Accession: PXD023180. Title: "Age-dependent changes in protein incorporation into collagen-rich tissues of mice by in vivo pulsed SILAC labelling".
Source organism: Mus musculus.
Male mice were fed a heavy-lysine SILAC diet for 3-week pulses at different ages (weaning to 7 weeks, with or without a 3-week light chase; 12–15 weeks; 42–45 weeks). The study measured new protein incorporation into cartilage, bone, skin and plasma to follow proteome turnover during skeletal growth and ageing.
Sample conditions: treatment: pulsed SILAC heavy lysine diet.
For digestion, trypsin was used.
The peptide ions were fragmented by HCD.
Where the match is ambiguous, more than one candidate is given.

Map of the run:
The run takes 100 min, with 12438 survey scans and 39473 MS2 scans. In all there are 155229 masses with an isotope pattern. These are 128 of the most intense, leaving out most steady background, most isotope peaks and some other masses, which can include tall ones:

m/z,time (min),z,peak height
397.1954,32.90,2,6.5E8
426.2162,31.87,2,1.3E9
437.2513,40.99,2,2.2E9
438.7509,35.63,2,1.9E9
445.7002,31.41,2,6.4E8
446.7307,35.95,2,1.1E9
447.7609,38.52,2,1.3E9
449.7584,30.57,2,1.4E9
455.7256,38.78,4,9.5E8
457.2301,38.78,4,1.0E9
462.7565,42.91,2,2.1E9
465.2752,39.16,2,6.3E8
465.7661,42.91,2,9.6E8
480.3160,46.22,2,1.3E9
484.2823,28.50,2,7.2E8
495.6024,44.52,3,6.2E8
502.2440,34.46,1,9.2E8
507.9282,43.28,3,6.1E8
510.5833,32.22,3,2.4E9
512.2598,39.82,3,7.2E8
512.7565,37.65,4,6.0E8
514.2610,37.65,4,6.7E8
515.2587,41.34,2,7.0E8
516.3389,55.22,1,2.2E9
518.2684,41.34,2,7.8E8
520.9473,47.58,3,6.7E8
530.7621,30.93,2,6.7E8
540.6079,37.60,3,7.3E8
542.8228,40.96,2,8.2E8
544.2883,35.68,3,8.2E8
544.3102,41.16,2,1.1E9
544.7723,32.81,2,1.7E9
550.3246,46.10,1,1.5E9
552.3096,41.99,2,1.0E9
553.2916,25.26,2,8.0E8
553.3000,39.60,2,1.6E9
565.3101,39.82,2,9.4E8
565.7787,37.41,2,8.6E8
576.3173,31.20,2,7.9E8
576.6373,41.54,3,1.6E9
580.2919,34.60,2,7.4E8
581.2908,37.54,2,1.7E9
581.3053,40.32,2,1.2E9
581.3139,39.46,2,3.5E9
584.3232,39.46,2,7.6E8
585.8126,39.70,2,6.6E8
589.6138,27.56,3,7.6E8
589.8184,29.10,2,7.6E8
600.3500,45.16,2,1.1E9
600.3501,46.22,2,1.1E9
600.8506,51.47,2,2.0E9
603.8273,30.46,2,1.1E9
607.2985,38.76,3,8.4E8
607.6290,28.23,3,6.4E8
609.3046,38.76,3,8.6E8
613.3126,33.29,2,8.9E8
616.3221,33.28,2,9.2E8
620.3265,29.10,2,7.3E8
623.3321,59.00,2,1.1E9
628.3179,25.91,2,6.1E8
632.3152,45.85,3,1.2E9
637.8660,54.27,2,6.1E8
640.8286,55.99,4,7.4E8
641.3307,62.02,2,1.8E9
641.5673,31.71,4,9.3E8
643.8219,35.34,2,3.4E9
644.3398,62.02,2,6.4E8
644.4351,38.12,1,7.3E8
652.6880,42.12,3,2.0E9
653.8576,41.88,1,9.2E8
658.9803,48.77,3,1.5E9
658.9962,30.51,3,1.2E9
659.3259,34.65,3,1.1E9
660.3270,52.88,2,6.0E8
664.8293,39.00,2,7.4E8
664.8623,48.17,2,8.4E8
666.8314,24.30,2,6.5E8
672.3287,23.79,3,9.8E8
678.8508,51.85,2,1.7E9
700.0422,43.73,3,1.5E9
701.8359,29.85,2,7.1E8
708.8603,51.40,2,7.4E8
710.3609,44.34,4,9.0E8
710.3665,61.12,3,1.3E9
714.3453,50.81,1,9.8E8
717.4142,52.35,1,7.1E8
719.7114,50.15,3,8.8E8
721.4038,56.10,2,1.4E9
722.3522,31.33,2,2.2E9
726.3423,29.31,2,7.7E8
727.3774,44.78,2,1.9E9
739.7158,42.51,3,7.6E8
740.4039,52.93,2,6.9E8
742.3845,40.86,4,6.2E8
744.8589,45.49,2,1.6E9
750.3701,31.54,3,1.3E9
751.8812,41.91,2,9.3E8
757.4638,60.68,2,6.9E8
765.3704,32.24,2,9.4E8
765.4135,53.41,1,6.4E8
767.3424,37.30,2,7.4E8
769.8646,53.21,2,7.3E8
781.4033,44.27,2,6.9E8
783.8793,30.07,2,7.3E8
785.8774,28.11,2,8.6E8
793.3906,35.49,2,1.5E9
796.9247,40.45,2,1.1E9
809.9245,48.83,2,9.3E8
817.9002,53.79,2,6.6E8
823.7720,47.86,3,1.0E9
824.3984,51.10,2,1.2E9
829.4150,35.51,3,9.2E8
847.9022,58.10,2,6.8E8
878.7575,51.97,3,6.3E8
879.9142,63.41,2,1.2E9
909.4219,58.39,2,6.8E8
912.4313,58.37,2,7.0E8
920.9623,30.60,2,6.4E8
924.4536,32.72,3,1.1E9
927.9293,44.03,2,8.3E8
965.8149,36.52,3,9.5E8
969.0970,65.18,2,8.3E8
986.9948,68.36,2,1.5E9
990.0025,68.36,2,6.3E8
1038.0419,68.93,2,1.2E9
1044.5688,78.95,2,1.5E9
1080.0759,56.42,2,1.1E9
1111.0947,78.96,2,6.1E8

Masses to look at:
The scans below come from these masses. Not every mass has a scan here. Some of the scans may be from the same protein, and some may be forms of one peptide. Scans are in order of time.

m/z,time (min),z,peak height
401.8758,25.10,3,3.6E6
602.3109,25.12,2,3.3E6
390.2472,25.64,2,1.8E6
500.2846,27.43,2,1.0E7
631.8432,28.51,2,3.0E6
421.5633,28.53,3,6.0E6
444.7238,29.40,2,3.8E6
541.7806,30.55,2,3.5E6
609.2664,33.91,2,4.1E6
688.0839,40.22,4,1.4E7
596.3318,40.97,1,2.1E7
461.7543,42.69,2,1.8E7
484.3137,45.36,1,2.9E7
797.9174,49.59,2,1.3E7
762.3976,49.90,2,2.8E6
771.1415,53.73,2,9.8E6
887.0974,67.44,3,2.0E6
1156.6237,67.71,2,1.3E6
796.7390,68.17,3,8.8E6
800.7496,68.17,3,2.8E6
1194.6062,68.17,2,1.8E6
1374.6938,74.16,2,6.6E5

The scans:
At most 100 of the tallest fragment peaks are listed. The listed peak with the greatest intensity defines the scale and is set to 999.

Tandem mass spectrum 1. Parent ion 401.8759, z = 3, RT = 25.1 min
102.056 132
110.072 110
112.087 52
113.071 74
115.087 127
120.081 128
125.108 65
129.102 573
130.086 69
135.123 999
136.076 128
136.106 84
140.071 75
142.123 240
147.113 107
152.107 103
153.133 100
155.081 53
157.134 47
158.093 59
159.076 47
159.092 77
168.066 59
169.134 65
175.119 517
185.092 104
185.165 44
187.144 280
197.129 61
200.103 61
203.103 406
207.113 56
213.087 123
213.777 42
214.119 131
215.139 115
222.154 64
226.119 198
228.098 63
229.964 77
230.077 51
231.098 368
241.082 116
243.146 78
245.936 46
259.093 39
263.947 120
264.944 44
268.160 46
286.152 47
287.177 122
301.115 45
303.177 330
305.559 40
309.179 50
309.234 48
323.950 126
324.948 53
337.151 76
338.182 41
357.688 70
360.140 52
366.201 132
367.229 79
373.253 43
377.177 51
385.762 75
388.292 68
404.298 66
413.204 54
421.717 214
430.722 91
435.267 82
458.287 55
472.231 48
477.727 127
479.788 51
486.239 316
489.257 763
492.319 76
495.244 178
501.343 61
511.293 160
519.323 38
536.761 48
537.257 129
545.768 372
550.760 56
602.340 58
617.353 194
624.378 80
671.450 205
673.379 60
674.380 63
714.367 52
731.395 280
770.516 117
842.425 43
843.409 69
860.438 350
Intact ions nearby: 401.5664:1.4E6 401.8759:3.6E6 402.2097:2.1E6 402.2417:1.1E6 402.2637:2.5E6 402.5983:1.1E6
Peak labels:
* 175.119 = y(1)
* 303.177 = y(2)
* 489.257 = y(3)
* 617.353 = y(4)
* 309.179 = y(4)^2
* 731.395 = y(5)
* 366.201 = y(5)^2
* 860.438 = y(6)
* 430.722 = y(6)^2
* 495.244 = y(7)^2
* 545.768 = y(8)^2
* 215.139 = b(2)
* 158.093 = y(1)-NH3
* 286.152 = y(2)-NH3
* 472.231 = y(3)-NH3
* 714.367 = y(5)-NH3
* 357.688 = y(5)-NH3^2
* 842.425 = y(6)-H2O
* 843.409 = y(6)-NH3
* 421.717 = y(6)-H2O^2
* 486.239 = y(7)-H2O^2
* 536.761 = y(8)-H2O^2
* 537.257 = y(8)-NH3^2
* 197.129 = b(2)-H2O
* 187.144 = a(2)
* 360.140 = int. TEE
* 102.056 = Imm-E
* 112.087 = Imm-R-NH3
* 159.092 = Imm-W
Leading candidate: LTEENKWQR (confident)
Source protein: Titin (Ttn, A2ASS6)

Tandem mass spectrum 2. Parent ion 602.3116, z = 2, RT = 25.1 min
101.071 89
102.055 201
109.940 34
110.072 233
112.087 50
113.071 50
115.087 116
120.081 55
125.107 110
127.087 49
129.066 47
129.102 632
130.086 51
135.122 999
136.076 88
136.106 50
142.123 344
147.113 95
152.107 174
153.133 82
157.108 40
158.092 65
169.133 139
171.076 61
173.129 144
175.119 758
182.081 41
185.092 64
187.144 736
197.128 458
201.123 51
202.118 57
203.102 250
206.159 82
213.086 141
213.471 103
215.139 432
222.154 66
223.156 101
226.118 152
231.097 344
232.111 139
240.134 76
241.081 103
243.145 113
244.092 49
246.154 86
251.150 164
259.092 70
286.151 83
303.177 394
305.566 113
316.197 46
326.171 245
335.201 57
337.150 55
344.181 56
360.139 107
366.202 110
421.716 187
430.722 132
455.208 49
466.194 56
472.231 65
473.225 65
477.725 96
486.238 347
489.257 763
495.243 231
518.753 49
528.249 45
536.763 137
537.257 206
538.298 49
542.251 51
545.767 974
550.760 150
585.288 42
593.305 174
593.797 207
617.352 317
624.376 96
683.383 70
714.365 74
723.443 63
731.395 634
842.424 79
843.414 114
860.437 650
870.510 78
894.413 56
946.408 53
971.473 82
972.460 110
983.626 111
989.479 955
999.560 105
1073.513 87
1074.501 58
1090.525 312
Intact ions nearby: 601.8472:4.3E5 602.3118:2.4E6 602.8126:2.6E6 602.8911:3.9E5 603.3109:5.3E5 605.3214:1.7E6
Same neutral mass as scan 1, in a different charge state and at about the same time. Recurring here: that scan's y(3), y(4), y(5), y(5)^2, y(6), y(6)^2, y(7)^2 and y(8)^2.
Peak labels:
* 175.119 = y(1)
* 303.177 = y(2)
* 489.257 = y(3)
* 617.352 = y(4)
* 731.395 = y(5)
* 366.202 = y(5)^2
* 860.437 = y(6)
* 430.722 = y(6)^2
* 989.479 = y(7)
* 495.243 = y(7)^2
* 1090.525 = y(8)
* 545.767 = y(8)^2
* 215.139 = b(2)
* 344.181 = b(3)
* 473.225 = b(4)
* 157.108 = y(1)-H2O
* 158.092 = y(1)-NH3
* 286.151 = y(2)-NH3
* 472.231 = y(3)-NH3
* 714.365 = y(5)-NH3
* 842.424 = y(6)-H2O
* 843.414 = y(6)-NH3
* 421.716 = y(6)-H2O^2
* 971.473 = y(7)-H2O
* 972.460 = y(7)-NH3
* 486.238 = y(7)-H2O^2
* 536.763 = y(8)-H2O^2
* 537.257 = y(8)-NH3^2
* 197.128 = b(2)-H2O
* 326.171 = b(3)-H2O
* 187.144 = a(2)
* 593.305 = p-H2O^2
* 593.797 = p-NH3^2
* 203.102 = int. TE-CO
* 213.086 = int. TE-H2O
* 231.097 = int. TE
* 241.081 = int. EE-H2O
* 243.145 = int. NK
* 244.092 = int. EN
* 259.092 = int. EE
* 360.139 = int. TEE
* 101.071 = Imm-Q
* 102.055 = Imm-E
* 112.087 = Imm-R-NH3
Leading candidate: LTEENKWQR (confident)
Source protein: Titin (Ttn, A2ASS6)

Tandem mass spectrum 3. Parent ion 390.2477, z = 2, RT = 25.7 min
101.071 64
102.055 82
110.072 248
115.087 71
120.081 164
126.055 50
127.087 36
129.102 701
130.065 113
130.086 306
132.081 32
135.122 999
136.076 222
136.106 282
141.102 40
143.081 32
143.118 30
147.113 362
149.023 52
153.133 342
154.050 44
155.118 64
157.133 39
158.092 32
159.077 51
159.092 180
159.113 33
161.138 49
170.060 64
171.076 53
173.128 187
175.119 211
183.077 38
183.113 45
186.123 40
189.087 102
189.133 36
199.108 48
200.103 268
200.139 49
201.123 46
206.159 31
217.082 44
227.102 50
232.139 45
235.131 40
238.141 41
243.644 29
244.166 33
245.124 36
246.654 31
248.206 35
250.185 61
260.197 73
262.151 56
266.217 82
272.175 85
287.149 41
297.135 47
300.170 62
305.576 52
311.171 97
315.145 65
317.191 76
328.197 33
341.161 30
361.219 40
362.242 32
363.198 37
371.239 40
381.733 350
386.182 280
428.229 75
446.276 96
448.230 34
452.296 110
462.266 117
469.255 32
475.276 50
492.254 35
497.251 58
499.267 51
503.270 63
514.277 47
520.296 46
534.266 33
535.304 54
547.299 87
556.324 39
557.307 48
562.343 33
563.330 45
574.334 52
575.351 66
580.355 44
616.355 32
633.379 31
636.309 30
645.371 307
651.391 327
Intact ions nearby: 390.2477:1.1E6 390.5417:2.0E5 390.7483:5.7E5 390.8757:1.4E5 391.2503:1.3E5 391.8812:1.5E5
Peak labels:
* 147.113 = y(1)
* 244.166 = y(2)
* 651.391 = y(6)
* 186.123 = b(2)
* 633.379 = b(6)
* 317.191 = b(6)^2
* 129.102 = y(1)-H2O
* 130.086 = y(1)-NH3
* 616.355 = b(6)-NH3
* 381.733 = p-NH3^2
Leading candidate: KGRPPPK (leaning)
Source protein: Titin (Ttn, A2ASS6), if the peptide is right

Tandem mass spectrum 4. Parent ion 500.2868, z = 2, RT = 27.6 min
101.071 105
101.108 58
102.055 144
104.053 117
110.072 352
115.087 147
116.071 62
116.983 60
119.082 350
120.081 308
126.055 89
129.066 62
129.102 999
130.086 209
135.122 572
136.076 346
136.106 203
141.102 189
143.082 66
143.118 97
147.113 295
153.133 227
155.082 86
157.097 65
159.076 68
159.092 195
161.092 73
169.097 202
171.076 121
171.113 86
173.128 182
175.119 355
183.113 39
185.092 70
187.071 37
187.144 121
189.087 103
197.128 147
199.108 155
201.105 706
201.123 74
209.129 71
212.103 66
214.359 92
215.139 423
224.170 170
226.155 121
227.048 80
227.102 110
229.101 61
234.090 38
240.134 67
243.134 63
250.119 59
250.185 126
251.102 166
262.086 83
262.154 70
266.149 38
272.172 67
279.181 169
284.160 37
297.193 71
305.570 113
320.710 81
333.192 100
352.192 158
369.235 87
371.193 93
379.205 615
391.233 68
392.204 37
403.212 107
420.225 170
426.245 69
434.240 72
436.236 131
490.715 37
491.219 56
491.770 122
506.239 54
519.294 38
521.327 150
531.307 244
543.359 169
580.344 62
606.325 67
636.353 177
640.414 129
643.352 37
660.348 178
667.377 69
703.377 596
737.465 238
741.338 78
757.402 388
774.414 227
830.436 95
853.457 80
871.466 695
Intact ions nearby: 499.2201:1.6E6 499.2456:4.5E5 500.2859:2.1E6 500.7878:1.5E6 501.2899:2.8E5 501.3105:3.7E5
Peak labels:
* 147.113 = y(1)
* 333.192 = y(2)
* 420.225 = y(3)
* 519.294 = y(4)
* 606.325 = y(5)
* 703.377 = y(6)
* 352.192 = y(6)^2
* 774.414 = y(7)
* 871.466 = y(8)
* 436.236 = y(8)^2
* 226.155 = b(2)
* 297.193 = b(3)
* 580.344 = b(6)
* 667.377 = b(7)
* 853.457 = b(8)
* 129.102 = y(1)-H2O
* 130.086 = y(1)-NH3
* 209.129 = b(2)-NH3
* 279.181 = b(3)-H2O
* 101.108 = a(1)
* 491.770 = p-NH3^2
* 266.149 = int. PAP
* 284.160 = int. PSV
* 371.193 = int. PSVS
* 159.092 = Imm-W
Leading candidate: KPAPSVSWK (confident)
Source protein: Titin (Ttn, A2ASS6)

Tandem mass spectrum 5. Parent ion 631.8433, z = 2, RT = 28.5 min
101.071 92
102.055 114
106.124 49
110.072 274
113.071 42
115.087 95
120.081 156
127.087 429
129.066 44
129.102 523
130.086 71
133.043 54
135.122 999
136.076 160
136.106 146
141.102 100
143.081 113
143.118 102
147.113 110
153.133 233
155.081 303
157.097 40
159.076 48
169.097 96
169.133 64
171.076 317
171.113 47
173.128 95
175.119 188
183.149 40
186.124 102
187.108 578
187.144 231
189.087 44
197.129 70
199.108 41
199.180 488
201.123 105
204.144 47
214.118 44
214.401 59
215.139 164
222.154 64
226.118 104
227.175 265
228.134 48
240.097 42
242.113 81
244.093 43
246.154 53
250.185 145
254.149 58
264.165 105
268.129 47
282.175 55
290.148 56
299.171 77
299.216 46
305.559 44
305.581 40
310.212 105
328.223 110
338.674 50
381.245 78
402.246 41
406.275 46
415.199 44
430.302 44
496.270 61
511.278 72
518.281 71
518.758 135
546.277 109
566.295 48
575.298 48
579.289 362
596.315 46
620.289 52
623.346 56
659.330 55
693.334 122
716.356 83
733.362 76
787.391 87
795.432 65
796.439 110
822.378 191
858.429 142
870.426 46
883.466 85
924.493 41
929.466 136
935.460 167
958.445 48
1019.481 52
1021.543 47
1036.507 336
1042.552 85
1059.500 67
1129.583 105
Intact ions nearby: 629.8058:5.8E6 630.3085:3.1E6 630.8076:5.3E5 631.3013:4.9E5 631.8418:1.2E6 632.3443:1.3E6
Peak labels:
* 147.113 = y(1)
* 579.289 = y(5)
* 290.148 = y(5)^2
* 693.334 = y(6)
* 822.378 = y(7)
* 935.460 = y(8)
* 1036.507 = y(9)
* 518.758 = y(9)^2
* 575.298 = y(10)^2
* 227.175 = b(2)
* 328.223 = b(3)
* 129.102 = y(1)-H2O
* 130.086 = y(1)-NH3
* 1019.481 = y(9)-NH3
* 566.295 = y(10)-H2O^2
* 310.212 = b(3)-H2O
* 199.180 = a(2)
* 102.055 = Imm-E
* 133.043 = Imm-C(cam)
Leading candidate: ILTLENSC(cam)GKK (confident)
Source protein: Titin (Ttn, A2ASS6)

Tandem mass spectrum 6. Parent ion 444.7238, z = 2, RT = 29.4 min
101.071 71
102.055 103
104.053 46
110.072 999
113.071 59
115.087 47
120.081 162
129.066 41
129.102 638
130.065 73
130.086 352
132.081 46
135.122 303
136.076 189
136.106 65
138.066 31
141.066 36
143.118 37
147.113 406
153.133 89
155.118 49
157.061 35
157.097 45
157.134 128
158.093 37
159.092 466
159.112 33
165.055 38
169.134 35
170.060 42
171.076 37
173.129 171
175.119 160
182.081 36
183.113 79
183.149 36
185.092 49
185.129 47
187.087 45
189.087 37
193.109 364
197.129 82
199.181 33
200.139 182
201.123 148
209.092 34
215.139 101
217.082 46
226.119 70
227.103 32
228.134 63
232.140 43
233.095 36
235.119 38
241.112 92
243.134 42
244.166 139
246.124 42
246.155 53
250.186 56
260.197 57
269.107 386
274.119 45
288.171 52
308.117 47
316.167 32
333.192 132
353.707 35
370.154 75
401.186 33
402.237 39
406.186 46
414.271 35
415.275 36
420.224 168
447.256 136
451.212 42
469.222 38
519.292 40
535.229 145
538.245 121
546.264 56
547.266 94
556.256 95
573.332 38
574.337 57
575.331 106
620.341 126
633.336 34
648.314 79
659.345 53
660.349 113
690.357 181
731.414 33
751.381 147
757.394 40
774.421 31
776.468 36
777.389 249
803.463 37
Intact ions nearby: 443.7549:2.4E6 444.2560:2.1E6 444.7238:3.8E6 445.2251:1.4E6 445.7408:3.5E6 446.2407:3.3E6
Peak labels:
* 147.113 = y(1)
* 333.192 = y(2)
* 420.224 = y(3)
* 519.292 = y(4)
* 620.341 = y(5)
* 751.381 = y(6)
* 269.107 = b(2)
* 370.154 = b(3)
* 469.222 = b(4)
* 556.256 = b(5)
* 129.102 = y(1)-H2O
* 130.086 = y(1)-NH3
* 316.167 = y(2)-NH3
* 451.212 = b(4)-H2O
* 538.245 = b(5)-H2O
* 241.112 = a(2)
* 104.053 = Imm-M
* 110.072 = Imm-H
* 159.092 = Imm-W
Leading candidate: HMTVSWK (confident)
Source protein: Titin (Ttn, A2ASS6)

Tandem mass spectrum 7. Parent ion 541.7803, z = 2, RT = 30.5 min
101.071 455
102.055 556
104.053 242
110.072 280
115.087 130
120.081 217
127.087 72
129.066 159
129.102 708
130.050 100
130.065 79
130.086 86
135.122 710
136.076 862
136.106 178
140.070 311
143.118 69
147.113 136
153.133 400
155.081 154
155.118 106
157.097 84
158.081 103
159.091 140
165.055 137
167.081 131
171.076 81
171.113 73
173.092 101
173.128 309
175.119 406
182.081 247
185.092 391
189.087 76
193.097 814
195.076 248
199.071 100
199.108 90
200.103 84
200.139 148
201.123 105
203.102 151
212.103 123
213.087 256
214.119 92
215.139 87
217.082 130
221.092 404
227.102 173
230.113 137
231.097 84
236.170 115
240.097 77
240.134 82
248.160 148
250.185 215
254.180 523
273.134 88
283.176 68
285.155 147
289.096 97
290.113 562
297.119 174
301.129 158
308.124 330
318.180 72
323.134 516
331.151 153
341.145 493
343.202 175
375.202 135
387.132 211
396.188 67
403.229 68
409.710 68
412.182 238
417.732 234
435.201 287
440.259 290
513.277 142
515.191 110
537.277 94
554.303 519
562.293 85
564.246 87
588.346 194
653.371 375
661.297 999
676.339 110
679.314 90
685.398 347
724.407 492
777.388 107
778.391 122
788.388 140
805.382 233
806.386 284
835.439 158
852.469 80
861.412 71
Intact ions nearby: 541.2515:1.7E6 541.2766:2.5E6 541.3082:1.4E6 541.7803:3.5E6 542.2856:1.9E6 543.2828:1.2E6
Peak labels:
* 153.133 = y(1)
* 254.180 = y(2)
* 440.259 = y(3)
* 554.303 = y(4)
* 653.371 = y(5)
* 724.407 = y(6)
* 852.469 = y(7)
* 231.097 = b(2)
* 135.122 = y(1)-H2O
* 136.106 = y(1)-NH3
* 236.170 = y(2)-H2O
* 537.277 = y(4)-NH3
* 318.180 = y(5)-H2O^2
* 835.439 = y(7)-NH3
* 417.732 = y(7)-H2O^2
* 213.087 = b(2)-H2O
* 341.145 = b(3)-H2O
* 412.182 = b(4)-H2O
* 102.055 = a(1)
* 203.102 = a(2)
* 285.155 = int. AVN
* 101.071 = Imm-Q
* 159.091 = Imm-W
Leading candidate: ETQAVNWTK(+6) (confident)
Source protein: Titin (Ttn, A2ASS6)

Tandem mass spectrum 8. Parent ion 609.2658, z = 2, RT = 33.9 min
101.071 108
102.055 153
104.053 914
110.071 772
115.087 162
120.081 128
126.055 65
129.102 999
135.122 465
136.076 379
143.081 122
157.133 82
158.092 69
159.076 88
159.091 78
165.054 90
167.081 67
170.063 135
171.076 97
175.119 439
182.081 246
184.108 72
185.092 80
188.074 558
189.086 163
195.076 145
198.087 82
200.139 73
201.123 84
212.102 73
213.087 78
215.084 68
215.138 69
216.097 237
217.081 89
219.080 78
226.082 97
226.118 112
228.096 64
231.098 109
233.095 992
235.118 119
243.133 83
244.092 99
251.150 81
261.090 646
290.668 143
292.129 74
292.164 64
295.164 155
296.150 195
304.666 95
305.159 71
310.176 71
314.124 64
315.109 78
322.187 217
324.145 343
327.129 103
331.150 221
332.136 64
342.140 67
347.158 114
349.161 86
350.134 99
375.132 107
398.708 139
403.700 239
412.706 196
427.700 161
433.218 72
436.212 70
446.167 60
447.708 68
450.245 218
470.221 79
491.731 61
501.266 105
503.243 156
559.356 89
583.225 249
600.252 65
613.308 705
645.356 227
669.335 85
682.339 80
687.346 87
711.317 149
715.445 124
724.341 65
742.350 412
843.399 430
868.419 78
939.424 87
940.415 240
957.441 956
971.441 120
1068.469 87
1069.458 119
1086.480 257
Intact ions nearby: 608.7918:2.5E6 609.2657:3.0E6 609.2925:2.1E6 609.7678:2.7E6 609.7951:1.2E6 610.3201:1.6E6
Peak labels:
* 175.119 = y(1)
* 322.187 = y(2)
* 450.245 = y(3)
* 613.308 = y(4)
* 742.350 = y(5)
* 843.399 = y(6)
* 957.441 = y(7)
* 1086.480 = y(8)
* 261.090 = b(2)
* 375.132 = b(3)
* 158.092 = y(1)-NH3
* 305.159 = y(2)-NH3
* 433.218 = y(3)-NH3
* 724.341 = y(5)-H2O
* 939.424 = y(7)-H2O
* 940.415 = y(7)-NH3
* 470.221 = y(7)-H2O^2
* 1068.469 = y(8)-H2O
* 1069.458 = y(8)-NH3
* 233.095 = a(2)
* 198.087 = int. NT-H2O
* 213.087 = int. TE-H2O
* 216.097 = int. NT
* 226.082 = int. EN-H2O
* 231.098 = int. TE
* 244.092 = int. EN
* 292.129 = int. YQ
* 101.071 = Imm-Q
* 102.055 = Imm-E
* 104.053 = Imm-M
* 120.081 = Imm-F
* 136.076 = Imm-Y
Leading candidate: MENTEYQFR (confident)
Source protein: Titin (Ttn, A2ASS6)

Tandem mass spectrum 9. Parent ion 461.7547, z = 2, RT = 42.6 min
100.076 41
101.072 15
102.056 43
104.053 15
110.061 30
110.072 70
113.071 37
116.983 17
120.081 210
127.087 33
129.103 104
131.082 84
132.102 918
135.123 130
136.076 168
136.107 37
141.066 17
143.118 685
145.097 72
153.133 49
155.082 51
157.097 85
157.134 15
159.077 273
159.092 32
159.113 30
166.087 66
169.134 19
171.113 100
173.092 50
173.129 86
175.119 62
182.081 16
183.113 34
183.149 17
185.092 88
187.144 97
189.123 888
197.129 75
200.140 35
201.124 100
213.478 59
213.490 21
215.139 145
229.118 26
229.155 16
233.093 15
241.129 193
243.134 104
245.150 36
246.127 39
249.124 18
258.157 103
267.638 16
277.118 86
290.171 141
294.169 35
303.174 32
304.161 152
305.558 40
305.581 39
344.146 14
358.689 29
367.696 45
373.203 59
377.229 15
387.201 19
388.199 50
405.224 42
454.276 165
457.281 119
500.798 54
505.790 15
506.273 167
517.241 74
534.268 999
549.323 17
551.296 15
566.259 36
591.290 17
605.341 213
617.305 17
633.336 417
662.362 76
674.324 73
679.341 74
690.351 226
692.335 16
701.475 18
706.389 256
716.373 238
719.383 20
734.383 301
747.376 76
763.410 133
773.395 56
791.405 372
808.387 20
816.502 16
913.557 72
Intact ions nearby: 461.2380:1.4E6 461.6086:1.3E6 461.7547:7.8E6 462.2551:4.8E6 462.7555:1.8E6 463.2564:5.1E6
Peak labels:
* 132.102 = y(1)
* 189.123 = y(2)
* 290.171 = y(3)
* 258.157 = b(2)
* 405.224 = b(3)
* 534.268 = b(4)
* 267.638 = b(4)^2
* 633.336 = b(5)
* 734.383 = b(6)
* 367.696 = b(6)^2
* 791.405 = b(7)
* 171.113 = y(2)-H2O
* 241.129 = b(2)-NH3
* 388.199 = b(3)-NH3
* 517.241 = b(4)-NH3
* 716.373 = b(6)-H2O
* 358.689 = b(6)-H2O^2
* 773.395 = b(7)-H2O
* 387.201 = b(7)-H2O^2
* 377.229 = a(3)
* 506.273 = a(4)
* 605.341 = a(5)
* 706.389 = a(6)
* 763.410 = a(7)
* 131.082 = int. TG-CO
* 141.066 = int. TG-H2O
* 159.077 = int. TG
* 173.129 = int. VT-CO
* 183.113 = int. VT-H2O
* 201.124 = int. VT
* 229.118 = int. EV
* 249.124 = int. FE-CO
* 277.118 = int. FE
* 102.056 = Imm-E
* 120.081 = Imm-F
Leading candidate: TRFEVTGL (confident)
Source protein: Titin (Ttn, A2ASS6)

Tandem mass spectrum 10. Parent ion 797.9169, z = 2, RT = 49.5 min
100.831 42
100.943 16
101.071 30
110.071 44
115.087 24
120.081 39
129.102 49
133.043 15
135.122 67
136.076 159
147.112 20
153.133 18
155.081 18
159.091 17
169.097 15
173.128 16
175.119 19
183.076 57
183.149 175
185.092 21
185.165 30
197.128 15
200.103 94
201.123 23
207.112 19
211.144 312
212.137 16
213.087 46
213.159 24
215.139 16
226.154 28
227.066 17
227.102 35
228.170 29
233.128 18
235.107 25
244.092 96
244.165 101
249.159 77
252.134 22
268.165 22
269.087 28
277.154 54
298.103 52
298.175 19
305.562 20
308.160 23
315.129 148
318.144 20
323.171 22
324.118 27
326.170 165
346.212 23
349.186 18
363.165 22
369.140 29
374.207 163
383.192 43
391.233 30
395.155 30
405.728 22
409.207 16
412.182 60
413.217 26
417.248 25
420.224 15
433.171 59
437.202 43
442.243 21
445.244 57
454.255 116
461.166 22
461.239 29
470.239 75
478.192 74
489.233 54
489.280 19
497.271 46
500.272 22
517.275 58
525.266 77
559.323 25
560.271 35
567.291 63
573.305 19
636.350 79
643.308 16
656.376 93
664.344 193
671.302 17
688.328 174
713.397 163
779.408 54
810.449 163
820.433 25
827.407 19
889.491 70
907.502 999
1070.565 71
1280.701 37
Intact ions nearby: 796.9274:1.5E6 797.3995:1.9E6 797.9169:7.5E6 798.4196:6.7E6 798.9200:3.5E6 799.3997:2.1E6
Peak labels:
* 147.112 = y(1)
* 244.165 = y(2)
* 391.233 = y(3)
* 559.323 = y(5)
* 656.376 = y(6)
* 713.397 = y(7)
* 810.449 = y(8)
* 405.728 = y(8)^2
* 907.502 = y(9)
* 454.255 = y(9)^2
* 1070.565 = y(10)
* 1280.701 = y(12)
* 200.103 = b(2)
* 315.129 = b(3)
* 412.182 = b(4)
* 525.266 = b(5)
* 688.328 = b(6)
* 129.102 = y(1)-H2O
* 226.154 = y(2)-H2O
* 374.207 = y(3)-NH3
* 445.244 = y(4)-NH3
* 183.076 = b(2)-NH3
* 298.103 = b(3)-NH3
* 395.155 = b(4)-NH3
* 671.302 = b(6)-NH3
* 497.271 = a(5)
* 155.081 = int. PG
* 169.097 = int. PA
* 183.149 = int. PL-CO
* 185.092 = int. DP-CO
* 211.144 = int. PL
* 213.087 = int. DP
* 244.092 = int. QD
* 249.159 = int. LY-CO
* 252.134 = int. PPG
* 277.154 = int. LY
* 323.171 = int. GPPA
* 326.170 = int. DPL
* 349.186 = int. PPGP
* 413.217 = int. PPAF
* 420.224 = int. PGPPA
* 489.233 = int. DPLY
* 517.275 = int. PPGPPA
* 567.291 = int. PGPPAF
* 101.071 = Imm-Q
* 120.081 = Imm-F
* 136.076 = Imm-Y
Leading candidate: AQDPLYPPGPPAFPK (confident)
Source protein: Titin (Ttn, A2ASS6)

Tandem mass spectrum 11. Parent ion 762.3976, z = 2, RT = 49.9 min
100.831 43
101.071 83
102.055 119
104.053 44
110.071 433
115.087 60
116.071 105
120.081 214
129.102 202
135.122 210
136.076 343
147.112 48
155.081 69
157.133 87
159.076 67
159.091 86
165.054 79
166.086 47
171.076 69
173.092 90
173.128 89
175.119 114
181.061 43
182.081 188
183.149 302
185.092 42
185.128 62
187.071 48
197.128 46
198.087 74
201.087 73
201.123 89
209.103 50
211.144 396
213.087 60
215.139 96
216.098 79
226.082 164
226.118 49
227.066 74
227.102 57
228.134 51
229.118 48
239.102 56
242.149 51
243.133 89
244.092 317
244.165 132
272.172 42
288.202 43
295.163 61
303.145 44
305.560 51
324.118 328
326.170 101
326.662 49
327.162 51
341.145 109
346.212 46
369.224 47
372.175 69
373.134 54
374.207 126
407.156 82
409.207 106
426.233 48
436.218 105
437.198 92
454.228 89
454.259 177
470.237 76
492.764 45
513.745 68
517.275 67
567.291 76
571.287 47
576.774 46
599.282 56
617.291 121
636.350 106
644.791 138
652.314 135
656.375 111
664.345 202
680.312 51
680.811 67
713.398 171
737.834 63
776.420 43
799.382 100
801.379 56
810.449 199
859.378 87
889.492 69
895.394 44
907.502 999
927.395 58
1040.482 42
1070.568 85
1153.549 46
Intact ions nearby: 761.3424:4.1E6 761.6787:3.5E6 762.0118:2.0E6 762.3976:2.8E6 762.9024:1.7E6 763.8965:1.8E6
Relative to scan 10, this peptide measures about 71.04 Da lighter. Shared peaks include that scan's y(1), y(2), y(6), y(7), y(8), y(9), y(9)^2 and y(10). Shifted by that mass: scan 10's b(3) to 244.092 (b(2) here), b(4) to 341.145 (b(3) here), b(5) to 454.228 (b(4) here), b(6) to 617.291 (b(5) here).
Peak labels:
* 147.112 = y(1)
* 244.165 = y(2)
* 656.375 = y(6)
* 713.398 = y(7)
* 810.449 = y(8)
* 907.502 = y(9)
* 454.259 = y(9)^2
* 1070.568 = y(10)
* 244.092 = b(2)
* 341.145 = b(3)
* 454.228 = b(4)
* 617.291 = b(5)
* 129.102 = y(1)-H2O
* 374.207 = y(3)-NH3
* 226.082 = b(2)-H2O
* 227.066 = b(2)-NH3
* 324.118 = b(3)-NH3
* 436.218 = b(4)-H2O
* 437.198 = b(4)-NH3
* 599.282 = b(5)-H2O
* 101.071 = a(1)
* 216.098 = a(2)
* 426.233 = a(4)
* 326.170 = int. DPL
* 517.275 = int. PPGPPA
* 567.291 = int. PGPPAF
* 120.081 = Imm-F
* 136.076 = Imm-Y
Leading candidate: QDPLYPPGPPAFPK (confident)
Source protein: Titin (Ttn, A2ASS6)

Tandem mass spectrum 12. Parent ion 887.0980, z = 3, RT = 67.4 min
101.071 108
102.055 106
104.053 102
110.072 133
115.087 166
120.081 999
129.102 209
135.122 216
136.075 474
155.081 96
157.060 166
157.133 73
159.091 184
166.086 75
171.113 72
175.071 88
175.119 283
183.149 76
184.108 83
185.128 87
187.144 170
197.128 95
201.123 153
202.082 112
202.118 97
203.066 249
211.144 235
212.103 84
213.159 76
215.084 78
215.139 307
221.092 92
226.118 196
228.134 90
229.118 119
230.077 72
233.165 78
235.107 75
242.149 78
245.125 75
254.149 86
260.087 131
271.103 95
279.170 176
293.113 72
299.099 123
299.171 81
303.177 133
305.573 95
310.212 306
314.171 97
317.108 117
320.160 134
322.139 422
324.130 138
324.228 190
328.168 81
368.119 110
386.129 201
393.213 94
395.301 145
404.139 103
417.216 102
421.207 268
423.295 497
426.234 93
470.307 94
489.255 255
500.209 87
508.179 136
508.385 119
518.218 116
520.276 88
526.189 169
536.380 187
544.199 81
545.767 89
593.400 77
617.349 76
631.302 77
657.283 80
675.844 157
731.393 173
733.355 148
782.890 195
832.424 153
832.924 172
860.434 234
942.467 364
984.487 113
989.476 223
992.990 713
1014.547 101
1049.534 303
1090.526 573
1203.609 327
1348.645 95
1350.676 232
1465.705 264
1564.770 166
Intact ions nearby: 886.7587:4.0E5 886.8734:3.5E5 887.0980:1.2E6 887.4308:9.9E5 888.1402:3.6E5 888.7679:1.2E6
Peak labels:
* 175.119 = y(1)
* 303.177 = y(2)
* 489.255 = y(3)
* 617.349 = y(4)
* 731.393 = y(5)
* 860.434 = y(6)
* 989.476 = y(7)
* 1090.526 = y(8)
* 545.767 = y(8)^2
* 1203.609 = y(9)
* 1350.676 = y(10)
* 675.844 = y(10)^2
* 1465.705 = y(11)
* 733.355 = y(11)^2
* 1564.770 = y(12)
* 782.890 = y(12)^2
* 832.424 = y(13)^2
* 942.467 = y(15)^2
* 992.990 = y(16)^2
* 1049.534 = y(17)^2
* 203.066 = b(2)
* 260.087 = b(3)
* 317.108 = b(4)
* 404.139 = b(5)
* 299.099 = b(4)-H2O
* 386.129 = b(5)-H2O
* 175.071 = a(2)
* 187.144 = int. IT-CO
* 197.128 = int. IT-H2O
* 202.082 = int. GGS
* 215.139 = int. IT
* 221.092 = int. GY
* 230.077 = int. DGG
* 314.171 = int. VVD
* 320.160 = int. GYV
* 322.139 = int. TGY
* 421.207 = int. TGYV
* 101.071 = Imm-Q
* 102.055 = Imm-E
* 120.081 = Imm-F
* 136.075 = Imm-Y
* 159.091 = Imm-W
* 832.924 = y(13)^2 M+1
Leading candidate: SDGGSRITGYVVDFLTEENKWQR as its M+2 isotope (fairly confident)
Source protein: Titin (Ttn, A2ASS6)

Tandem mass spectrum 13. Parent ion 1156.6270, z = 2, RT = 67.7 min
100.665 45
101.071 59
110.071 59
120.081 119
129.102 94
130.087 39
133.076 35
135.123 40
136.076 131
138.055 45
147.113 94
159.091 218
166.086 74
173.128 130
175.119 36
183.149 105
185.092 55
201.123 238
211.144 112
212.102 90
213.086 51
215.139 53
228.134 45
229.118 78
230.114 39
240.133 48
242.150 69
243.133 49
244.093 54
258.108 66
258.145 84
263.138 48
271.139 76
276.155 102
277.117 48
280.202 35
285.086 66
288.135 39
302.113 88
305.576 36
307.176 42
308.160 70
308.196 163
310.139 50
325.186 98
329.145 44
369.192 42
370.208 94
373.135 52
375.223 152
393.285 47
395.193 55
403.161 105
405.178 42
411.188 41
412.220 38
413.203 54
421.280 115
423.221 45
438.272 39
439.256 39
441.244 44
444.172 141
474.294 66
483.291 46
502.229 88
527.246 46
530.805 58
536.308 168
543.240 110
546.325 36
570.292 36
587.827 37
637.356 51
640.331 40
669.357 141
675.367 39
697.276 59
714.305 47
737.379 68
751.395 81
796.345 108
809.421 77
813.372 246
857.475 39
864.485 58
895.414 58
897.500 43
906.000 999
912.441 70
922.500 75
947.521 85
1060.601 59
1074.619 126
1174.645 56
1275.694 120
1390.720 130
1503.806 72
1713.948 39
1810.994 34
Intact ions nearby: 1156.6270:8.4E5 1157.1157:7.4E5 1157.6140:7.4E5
Peak labels:
* 147.113 = y(1)
* 276.155 = y(2)
* 375.223 = y(3)
* 474.294 = y(4)
* 637.356 = y(5)
* 751.395 = y(6)
* 864.485 = y(7)
* 1074.619 = y(9)
* 1275.694 = y(12)
* 1390.720 = y(13)
* 1503.806 = y(14)
* 1713.948 = y(16)
* 857.475 = y(16)^2
* 1810.994 = y(17)
* 906.000 = y(17)^2
* 201.123 = b(2)
* 502.229 = b(4)
* 809.421 = b(7)
* 922.500 = b(8)
* 129.102 = y(1)-H2O
* 130.087 = y(1)-NH3
* 258.145 = y(2)-H2O
* 369.192 = b(3)-H2O
* 173.128 = a(2)
* 183.149 = int. PI-CO
* 185.092 = int. SP
* 211.144 = int. PI
* 213.086 = int. DP
* 228.134 = int. IN
* 229.118 = int. ID
* 263.138 = int. YV
* 288.135 = int. TW
* 302.113 = int. WD
* 308.196 = int. PPI
* 310.139 = int. DPP
* 403.161 = int. TWD
* 421.280 = int. PPII
* 423.221 = int. DPPI
* 438.272 = int. PIIN
* 439.256 = int. PIID
* 536.308 = int. PPIID
* 136.076 = Imm-Y
* 159.091 = Imm-W
Leading candidate: VTWDPPIIDGGSPIINYVVEK (fairly confident)
Source protein: Titin (Ttn, A2ASS6)

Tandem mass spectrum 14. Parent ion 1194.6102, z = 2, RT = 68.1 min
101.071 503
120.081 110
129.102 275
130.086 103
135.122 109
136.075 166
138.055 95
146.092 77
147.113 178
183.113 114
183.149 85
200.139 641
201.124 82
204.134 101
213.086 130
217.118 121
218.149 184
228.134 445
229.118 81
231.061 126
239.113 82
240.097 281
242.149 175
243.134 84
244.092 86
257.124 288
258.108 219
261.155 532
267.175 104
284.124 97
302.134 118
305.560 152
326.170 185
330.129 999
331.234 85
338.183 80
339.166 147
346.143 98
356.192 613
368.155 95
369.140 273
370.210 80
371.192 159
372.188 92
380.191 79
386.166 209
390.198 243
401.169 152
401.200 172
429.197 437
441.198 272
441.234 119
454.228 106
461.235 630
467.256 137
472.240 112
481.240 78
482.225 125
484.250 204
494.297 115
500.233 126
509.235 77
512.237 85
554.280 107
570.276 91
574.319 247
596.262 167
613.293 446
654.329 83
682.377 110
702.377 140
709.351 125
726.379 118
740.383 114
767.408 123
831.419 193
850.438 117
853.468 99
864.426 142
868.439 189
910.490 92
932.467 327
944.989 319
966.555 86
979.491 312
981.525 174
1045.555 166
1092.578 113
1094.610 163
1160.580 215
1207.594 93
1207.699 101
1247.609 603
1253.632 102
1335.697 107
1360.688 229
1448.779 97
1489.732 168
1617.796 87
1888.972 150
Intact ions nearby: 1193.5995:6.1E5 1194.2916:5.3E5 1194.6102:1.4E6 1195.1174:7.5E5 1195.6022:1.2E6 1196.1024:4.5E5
Peak labels:
* 147.113 = y(1)
* 218.149 = y(2)
* 331.234 = y(3)
* 494.297 = y(4)
* 654.329 = y(5)
* 767.408 = y(6)
* 979.491 = y(8)
* 1092.578 = y(9)
* 1207.594 = y(10)
* 1335.697 = y(11)
* 1448.779 = y(12)
* 1888.972 = y(16)
* 944.989 = y(16)^2
* 231.061 = b(2)
* 330.129 = b(3)
* 429.197 = b(4)
* 500.233 = b(5)
* 129.102 = y(1)-H2O
* 130.086 = y(1)-NH3
* 200.139 = y(2)-H2O
* 201.124 = y(2)-NH3
* 864.426 = y(7)-H2O
* 482.225 = b(5)-H2O
* 1489.732 = b(14)-NH3
* 302.134 = a(3)
* 401.200 = a(4)
* 472.240 = a(5)
* 284.124 = int. APD
* 326.170 = int. PDL
* 441.198 = int. PDLD
* 554.280 = int. PDLDL
* 682.377 = int. PDLDLK
* 136.075 = Imm-Y
Leading candidate: DDVVAPDLDLKDLPDLC(cam)YLAK (confident)
Source protein: Titin (Ttn, A2ASS6)

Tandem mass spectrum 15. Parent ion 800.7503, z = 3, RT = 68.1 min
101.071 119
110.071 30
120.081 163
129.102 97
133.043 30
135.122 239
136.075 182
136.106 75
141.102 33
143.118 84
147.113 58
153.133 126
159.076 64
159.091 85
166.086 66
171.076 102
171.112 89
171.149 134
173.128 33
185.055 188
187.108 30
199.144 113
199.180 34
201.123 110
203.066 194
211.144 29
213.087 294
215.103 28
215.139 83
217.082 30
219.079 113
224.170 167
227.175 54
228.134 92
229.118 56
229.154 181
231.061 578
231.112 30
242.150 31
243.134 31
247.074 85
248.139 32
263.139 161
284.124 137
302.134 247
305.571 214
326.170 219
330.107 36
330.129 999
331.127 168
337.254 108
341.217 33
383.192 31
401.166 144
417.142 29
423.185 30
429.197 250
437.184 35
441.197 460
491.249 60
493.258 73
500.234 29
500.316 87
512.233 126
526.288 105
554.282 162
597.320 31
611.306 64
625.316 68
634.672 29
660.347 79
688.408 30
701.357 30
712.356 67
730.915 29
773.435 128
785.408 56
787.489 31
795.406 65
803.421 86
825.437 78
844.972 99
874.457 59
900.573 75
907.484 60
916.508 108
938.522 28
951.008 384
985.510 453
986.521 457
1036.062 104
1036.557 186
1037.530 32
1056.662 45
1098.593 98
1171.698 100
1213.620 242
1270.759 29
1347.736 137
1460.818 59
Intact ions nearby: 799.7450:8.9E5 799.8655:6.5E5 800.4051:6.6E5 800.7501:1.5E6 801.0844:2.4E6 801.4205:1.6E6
Against scan 14, the neutral mass is about 12.02 Da heavier. Shared peaks include scan 14's b(2), b(3), b(4) and b(5). Moved by the same mass, divided by the ion's charge: scan 14's y(11) to 1347.736, y(12) to 1460.818, y(16)^2 to 951.008.
Peak labels:
* 153.133 = y(1)
* 224.170 = y(2)
* 337.254 = y(3)
* 500.316 = y(4)
* 660.347 = y(5)
* 773.435 = y(6)
* 985.510 = y(8)
* 493.258 = y(8)^2
* 1098.593 = y(9)
* 1213.620 = y(10)
* 1347.736 = y(11)
* 1460.818 = y(12)
* 730.915 = y(12)^2
* 844.972 = y(14)^2
* 951.008 = y(16)^2
* 986.521 = y(17)^2
* 1036.062 = y(18)^2
* 231.061 = b(2)
* 330.129 = b(3)
* 429.197 = b(4)
* 500.234 = b(5)
* 135.122 = y(1)-H2O
* 136.106 = y(1)-NH3
* 242.150 = y(4)-NH3^2
* 203.066 = a(2)
* 302.134 = a(3)
* 143.118 = int. VA-CO
* 171.112 = int. VA
* 171.149 = int. VV-CO
* 187.108 = int. DV-CO
* 199.144 = int. VV
* 201.123 = int. DL-CO
* 211.144 = int. LP
* 213.087 = int. PD
* 215.103 = int. DV
* 229.118 = int. DL
* 284.124 = int. APD
* 326.170 = int. PDL
* 383.192 = int. VAPD
* 437.184 = int. LC(cam)Y
* 441.197 = int. PDLD
* 554.282 = int. PDLDL
* 133.043 = Imm-C(cam)
* 136.075 = Imm-Y
* 1036.557 = y(18)^2 M+1
Leading candidate: DDVVAPDLDLK(+6)DLPDLC(cam)YLAK(+6) (confident)
Source protein: Titin (Ttn, A2ASS6)

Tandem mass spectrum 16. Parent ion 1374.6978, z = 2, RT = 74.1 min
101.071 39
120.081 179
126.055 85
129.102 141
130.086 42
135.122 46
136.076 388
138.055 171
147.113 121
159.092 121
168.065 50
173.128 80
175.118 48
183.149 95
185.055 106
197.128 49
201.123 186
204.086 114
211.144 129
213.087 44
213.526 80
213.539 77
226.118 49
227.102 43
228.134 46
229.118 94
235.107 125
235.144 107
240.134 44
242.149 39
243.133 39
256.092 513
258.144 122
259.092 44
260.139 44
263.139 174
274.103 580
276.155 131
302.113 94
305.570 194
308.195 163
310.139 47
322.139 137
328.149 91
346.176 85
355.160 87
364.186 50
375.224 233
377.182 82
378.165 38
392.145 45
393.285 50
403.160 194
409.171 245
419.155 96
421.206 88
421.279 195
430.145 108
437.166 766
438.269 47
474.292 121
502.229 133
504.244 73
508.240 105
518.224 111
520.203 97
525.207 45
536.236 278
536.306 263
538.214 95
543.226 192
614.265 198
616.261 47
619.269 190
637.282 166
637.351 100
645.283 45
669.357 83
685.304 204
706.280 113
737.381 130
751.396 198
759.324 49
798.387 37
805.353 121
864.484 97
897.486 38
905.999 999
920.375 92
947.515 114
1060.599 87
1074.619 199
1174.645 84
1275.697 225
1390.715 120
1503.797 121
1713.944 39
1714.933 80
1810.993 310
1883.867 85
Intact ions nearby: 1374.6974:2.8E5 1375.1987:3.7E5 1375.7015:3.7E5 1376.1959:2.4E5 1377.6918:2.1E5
Compared with scan 13, this peptide measures about 436.14 Da heavier. Recurring here: that scan's y(7), y(9), y(12), y(13), y(14), y(16), y(17) and y(17)^2.
Peak labels:
* 147.113 = y(1)
* 276.155 = y(2)
* 375.224 = y(3)
* 474.292 = y(4)
* 637.351 = y(5)
* 751.396 = y(6)
* 864.484 = y(7)
* 1074.619 = y(9)
* 1275.697 = y(12)
* 1390.715 = y(13)
* 1503.797 = y(14)
* 1713.944 = y(16)
* 1810.993 = y(17)
* 905.999 = y(17)^2
* 274.103 = b(3)
* 437.166 = b(4)
* 536.236 = b(5)
* 637.282 = b(6)
* 129.102 = y(1)-H2O
* 130.086 = y(1)-NH3
* 258.144 = y(2)-H2O
* 897.486 = y(17)-NH3^2
* 185.055 = b(2)-H2O
* 256.092 = b(3)-H2O
* 419.155 = b(4)-H2O
* 518.224 = b(5)-H2O
* 619.269 = b(6)-H2O
* 805.353 = b(7)-H2O
* 920.375 = b(8)-H2O
* 409.171 = a(4)
* 508.240 = a(5)
* 173.128 = int. VT-CO
* 183.149 = int. PI-CO
* 201.123 = int. VT
* 211.144 = int. PI
* 213.087 = int. DP
* 228.134 = int. IN
* 229.118 = int. ID
* 235.107 = int. AY
* 235.144 = int. YV-CO
* 263.139 = int. YV
* 302.113 = int. WD
* 308.195 = int. PPI
* 310.139 = int. DPP
* 322.139 = int. SAY
* 346.176 = int. YVT-H2O
* 364.186 = int. YVT
* 377.182 = int. NYV
* 403.160 = int. TWD
* 421.206 = int. SAYV
* 421.279 = int. PPII
* 438.269 = int. PIIN
* 502.229 = int. VTWD
* 536.306 = int. PPIID
* 136.076 = Imm-Y
* 159.092 = Imm-W
* 1714.933 = y(16) M+1
Leading candidate: DSAYVTWDPPIIDGGSPIINYVVEK (confident)
Source protein: Titin (Ttn, A2ASS6)

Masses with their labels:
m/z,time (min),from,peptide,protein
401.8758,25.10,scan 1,LTEENKWQR,Ttn
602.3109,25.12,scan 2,LTEENKWQR,Ttn
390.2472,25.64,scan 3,KGRPPPK (uncertain),"Ttn, if the peptide is right"
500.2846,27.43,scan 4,KPAPSVSWK,Ttn
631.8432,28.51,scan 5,ILTLENSC(cam)GKK,Ttn
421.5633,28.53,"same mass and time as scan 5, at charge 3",ILTLENSC(cam)GKK,Ttn
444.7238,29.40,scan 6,HMTVSWK,Ttn
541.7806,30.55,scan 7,ETQAVNWTK(+6),Ttn
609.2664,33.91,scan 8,MENTEYQFR,Ttn
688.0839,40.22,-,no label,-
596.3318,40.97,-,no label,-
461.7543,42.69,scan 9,TRFEVTGL,Ttn
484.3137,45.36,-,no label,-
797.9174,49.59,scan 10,AQDPLYPPGPPAFPK,Ttn
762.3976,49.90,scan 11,QDPLYPPGPPAFPK,Ttn
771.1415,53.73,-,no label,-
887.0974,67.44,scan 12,SDGGSRITGYVVDFLTEENKWQR as its M+2 isotope,Ttn
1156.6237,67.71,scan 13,VTWDPPIIDGGSPIINYVVEK,Ttn
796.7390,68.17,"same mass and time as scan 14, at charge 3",DDVVAPDLDLKDLPDLC(cam)YLAK,Ttn
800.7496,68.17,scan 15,DDVVAPDLDLK(+6)DLPDLC(cam)YLAK(+6),Ttn
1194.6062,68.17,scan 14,DDVVAPDLDLKDLPDLC(cam)YLAK,Ttn
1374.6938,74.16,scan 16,DSAYVTWDPPIIDGGSPIINYVVEK,Ttn

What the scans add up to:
- Scans 1, 2, 4, 5, 6, 7, 8, 9, 10, 11, 12, 13, 14, 15 and 16: 13 peptides of Titin (Ttn, A2ASS6). These scans cover residues 21292-21298, 21317-21325, 21371-21385, 21436-21452, 21554-21564, 21590-21614, 21698-21720, 21764-21784 and 21798-21806 of its 35213 residues. Scan 3 may belong here too.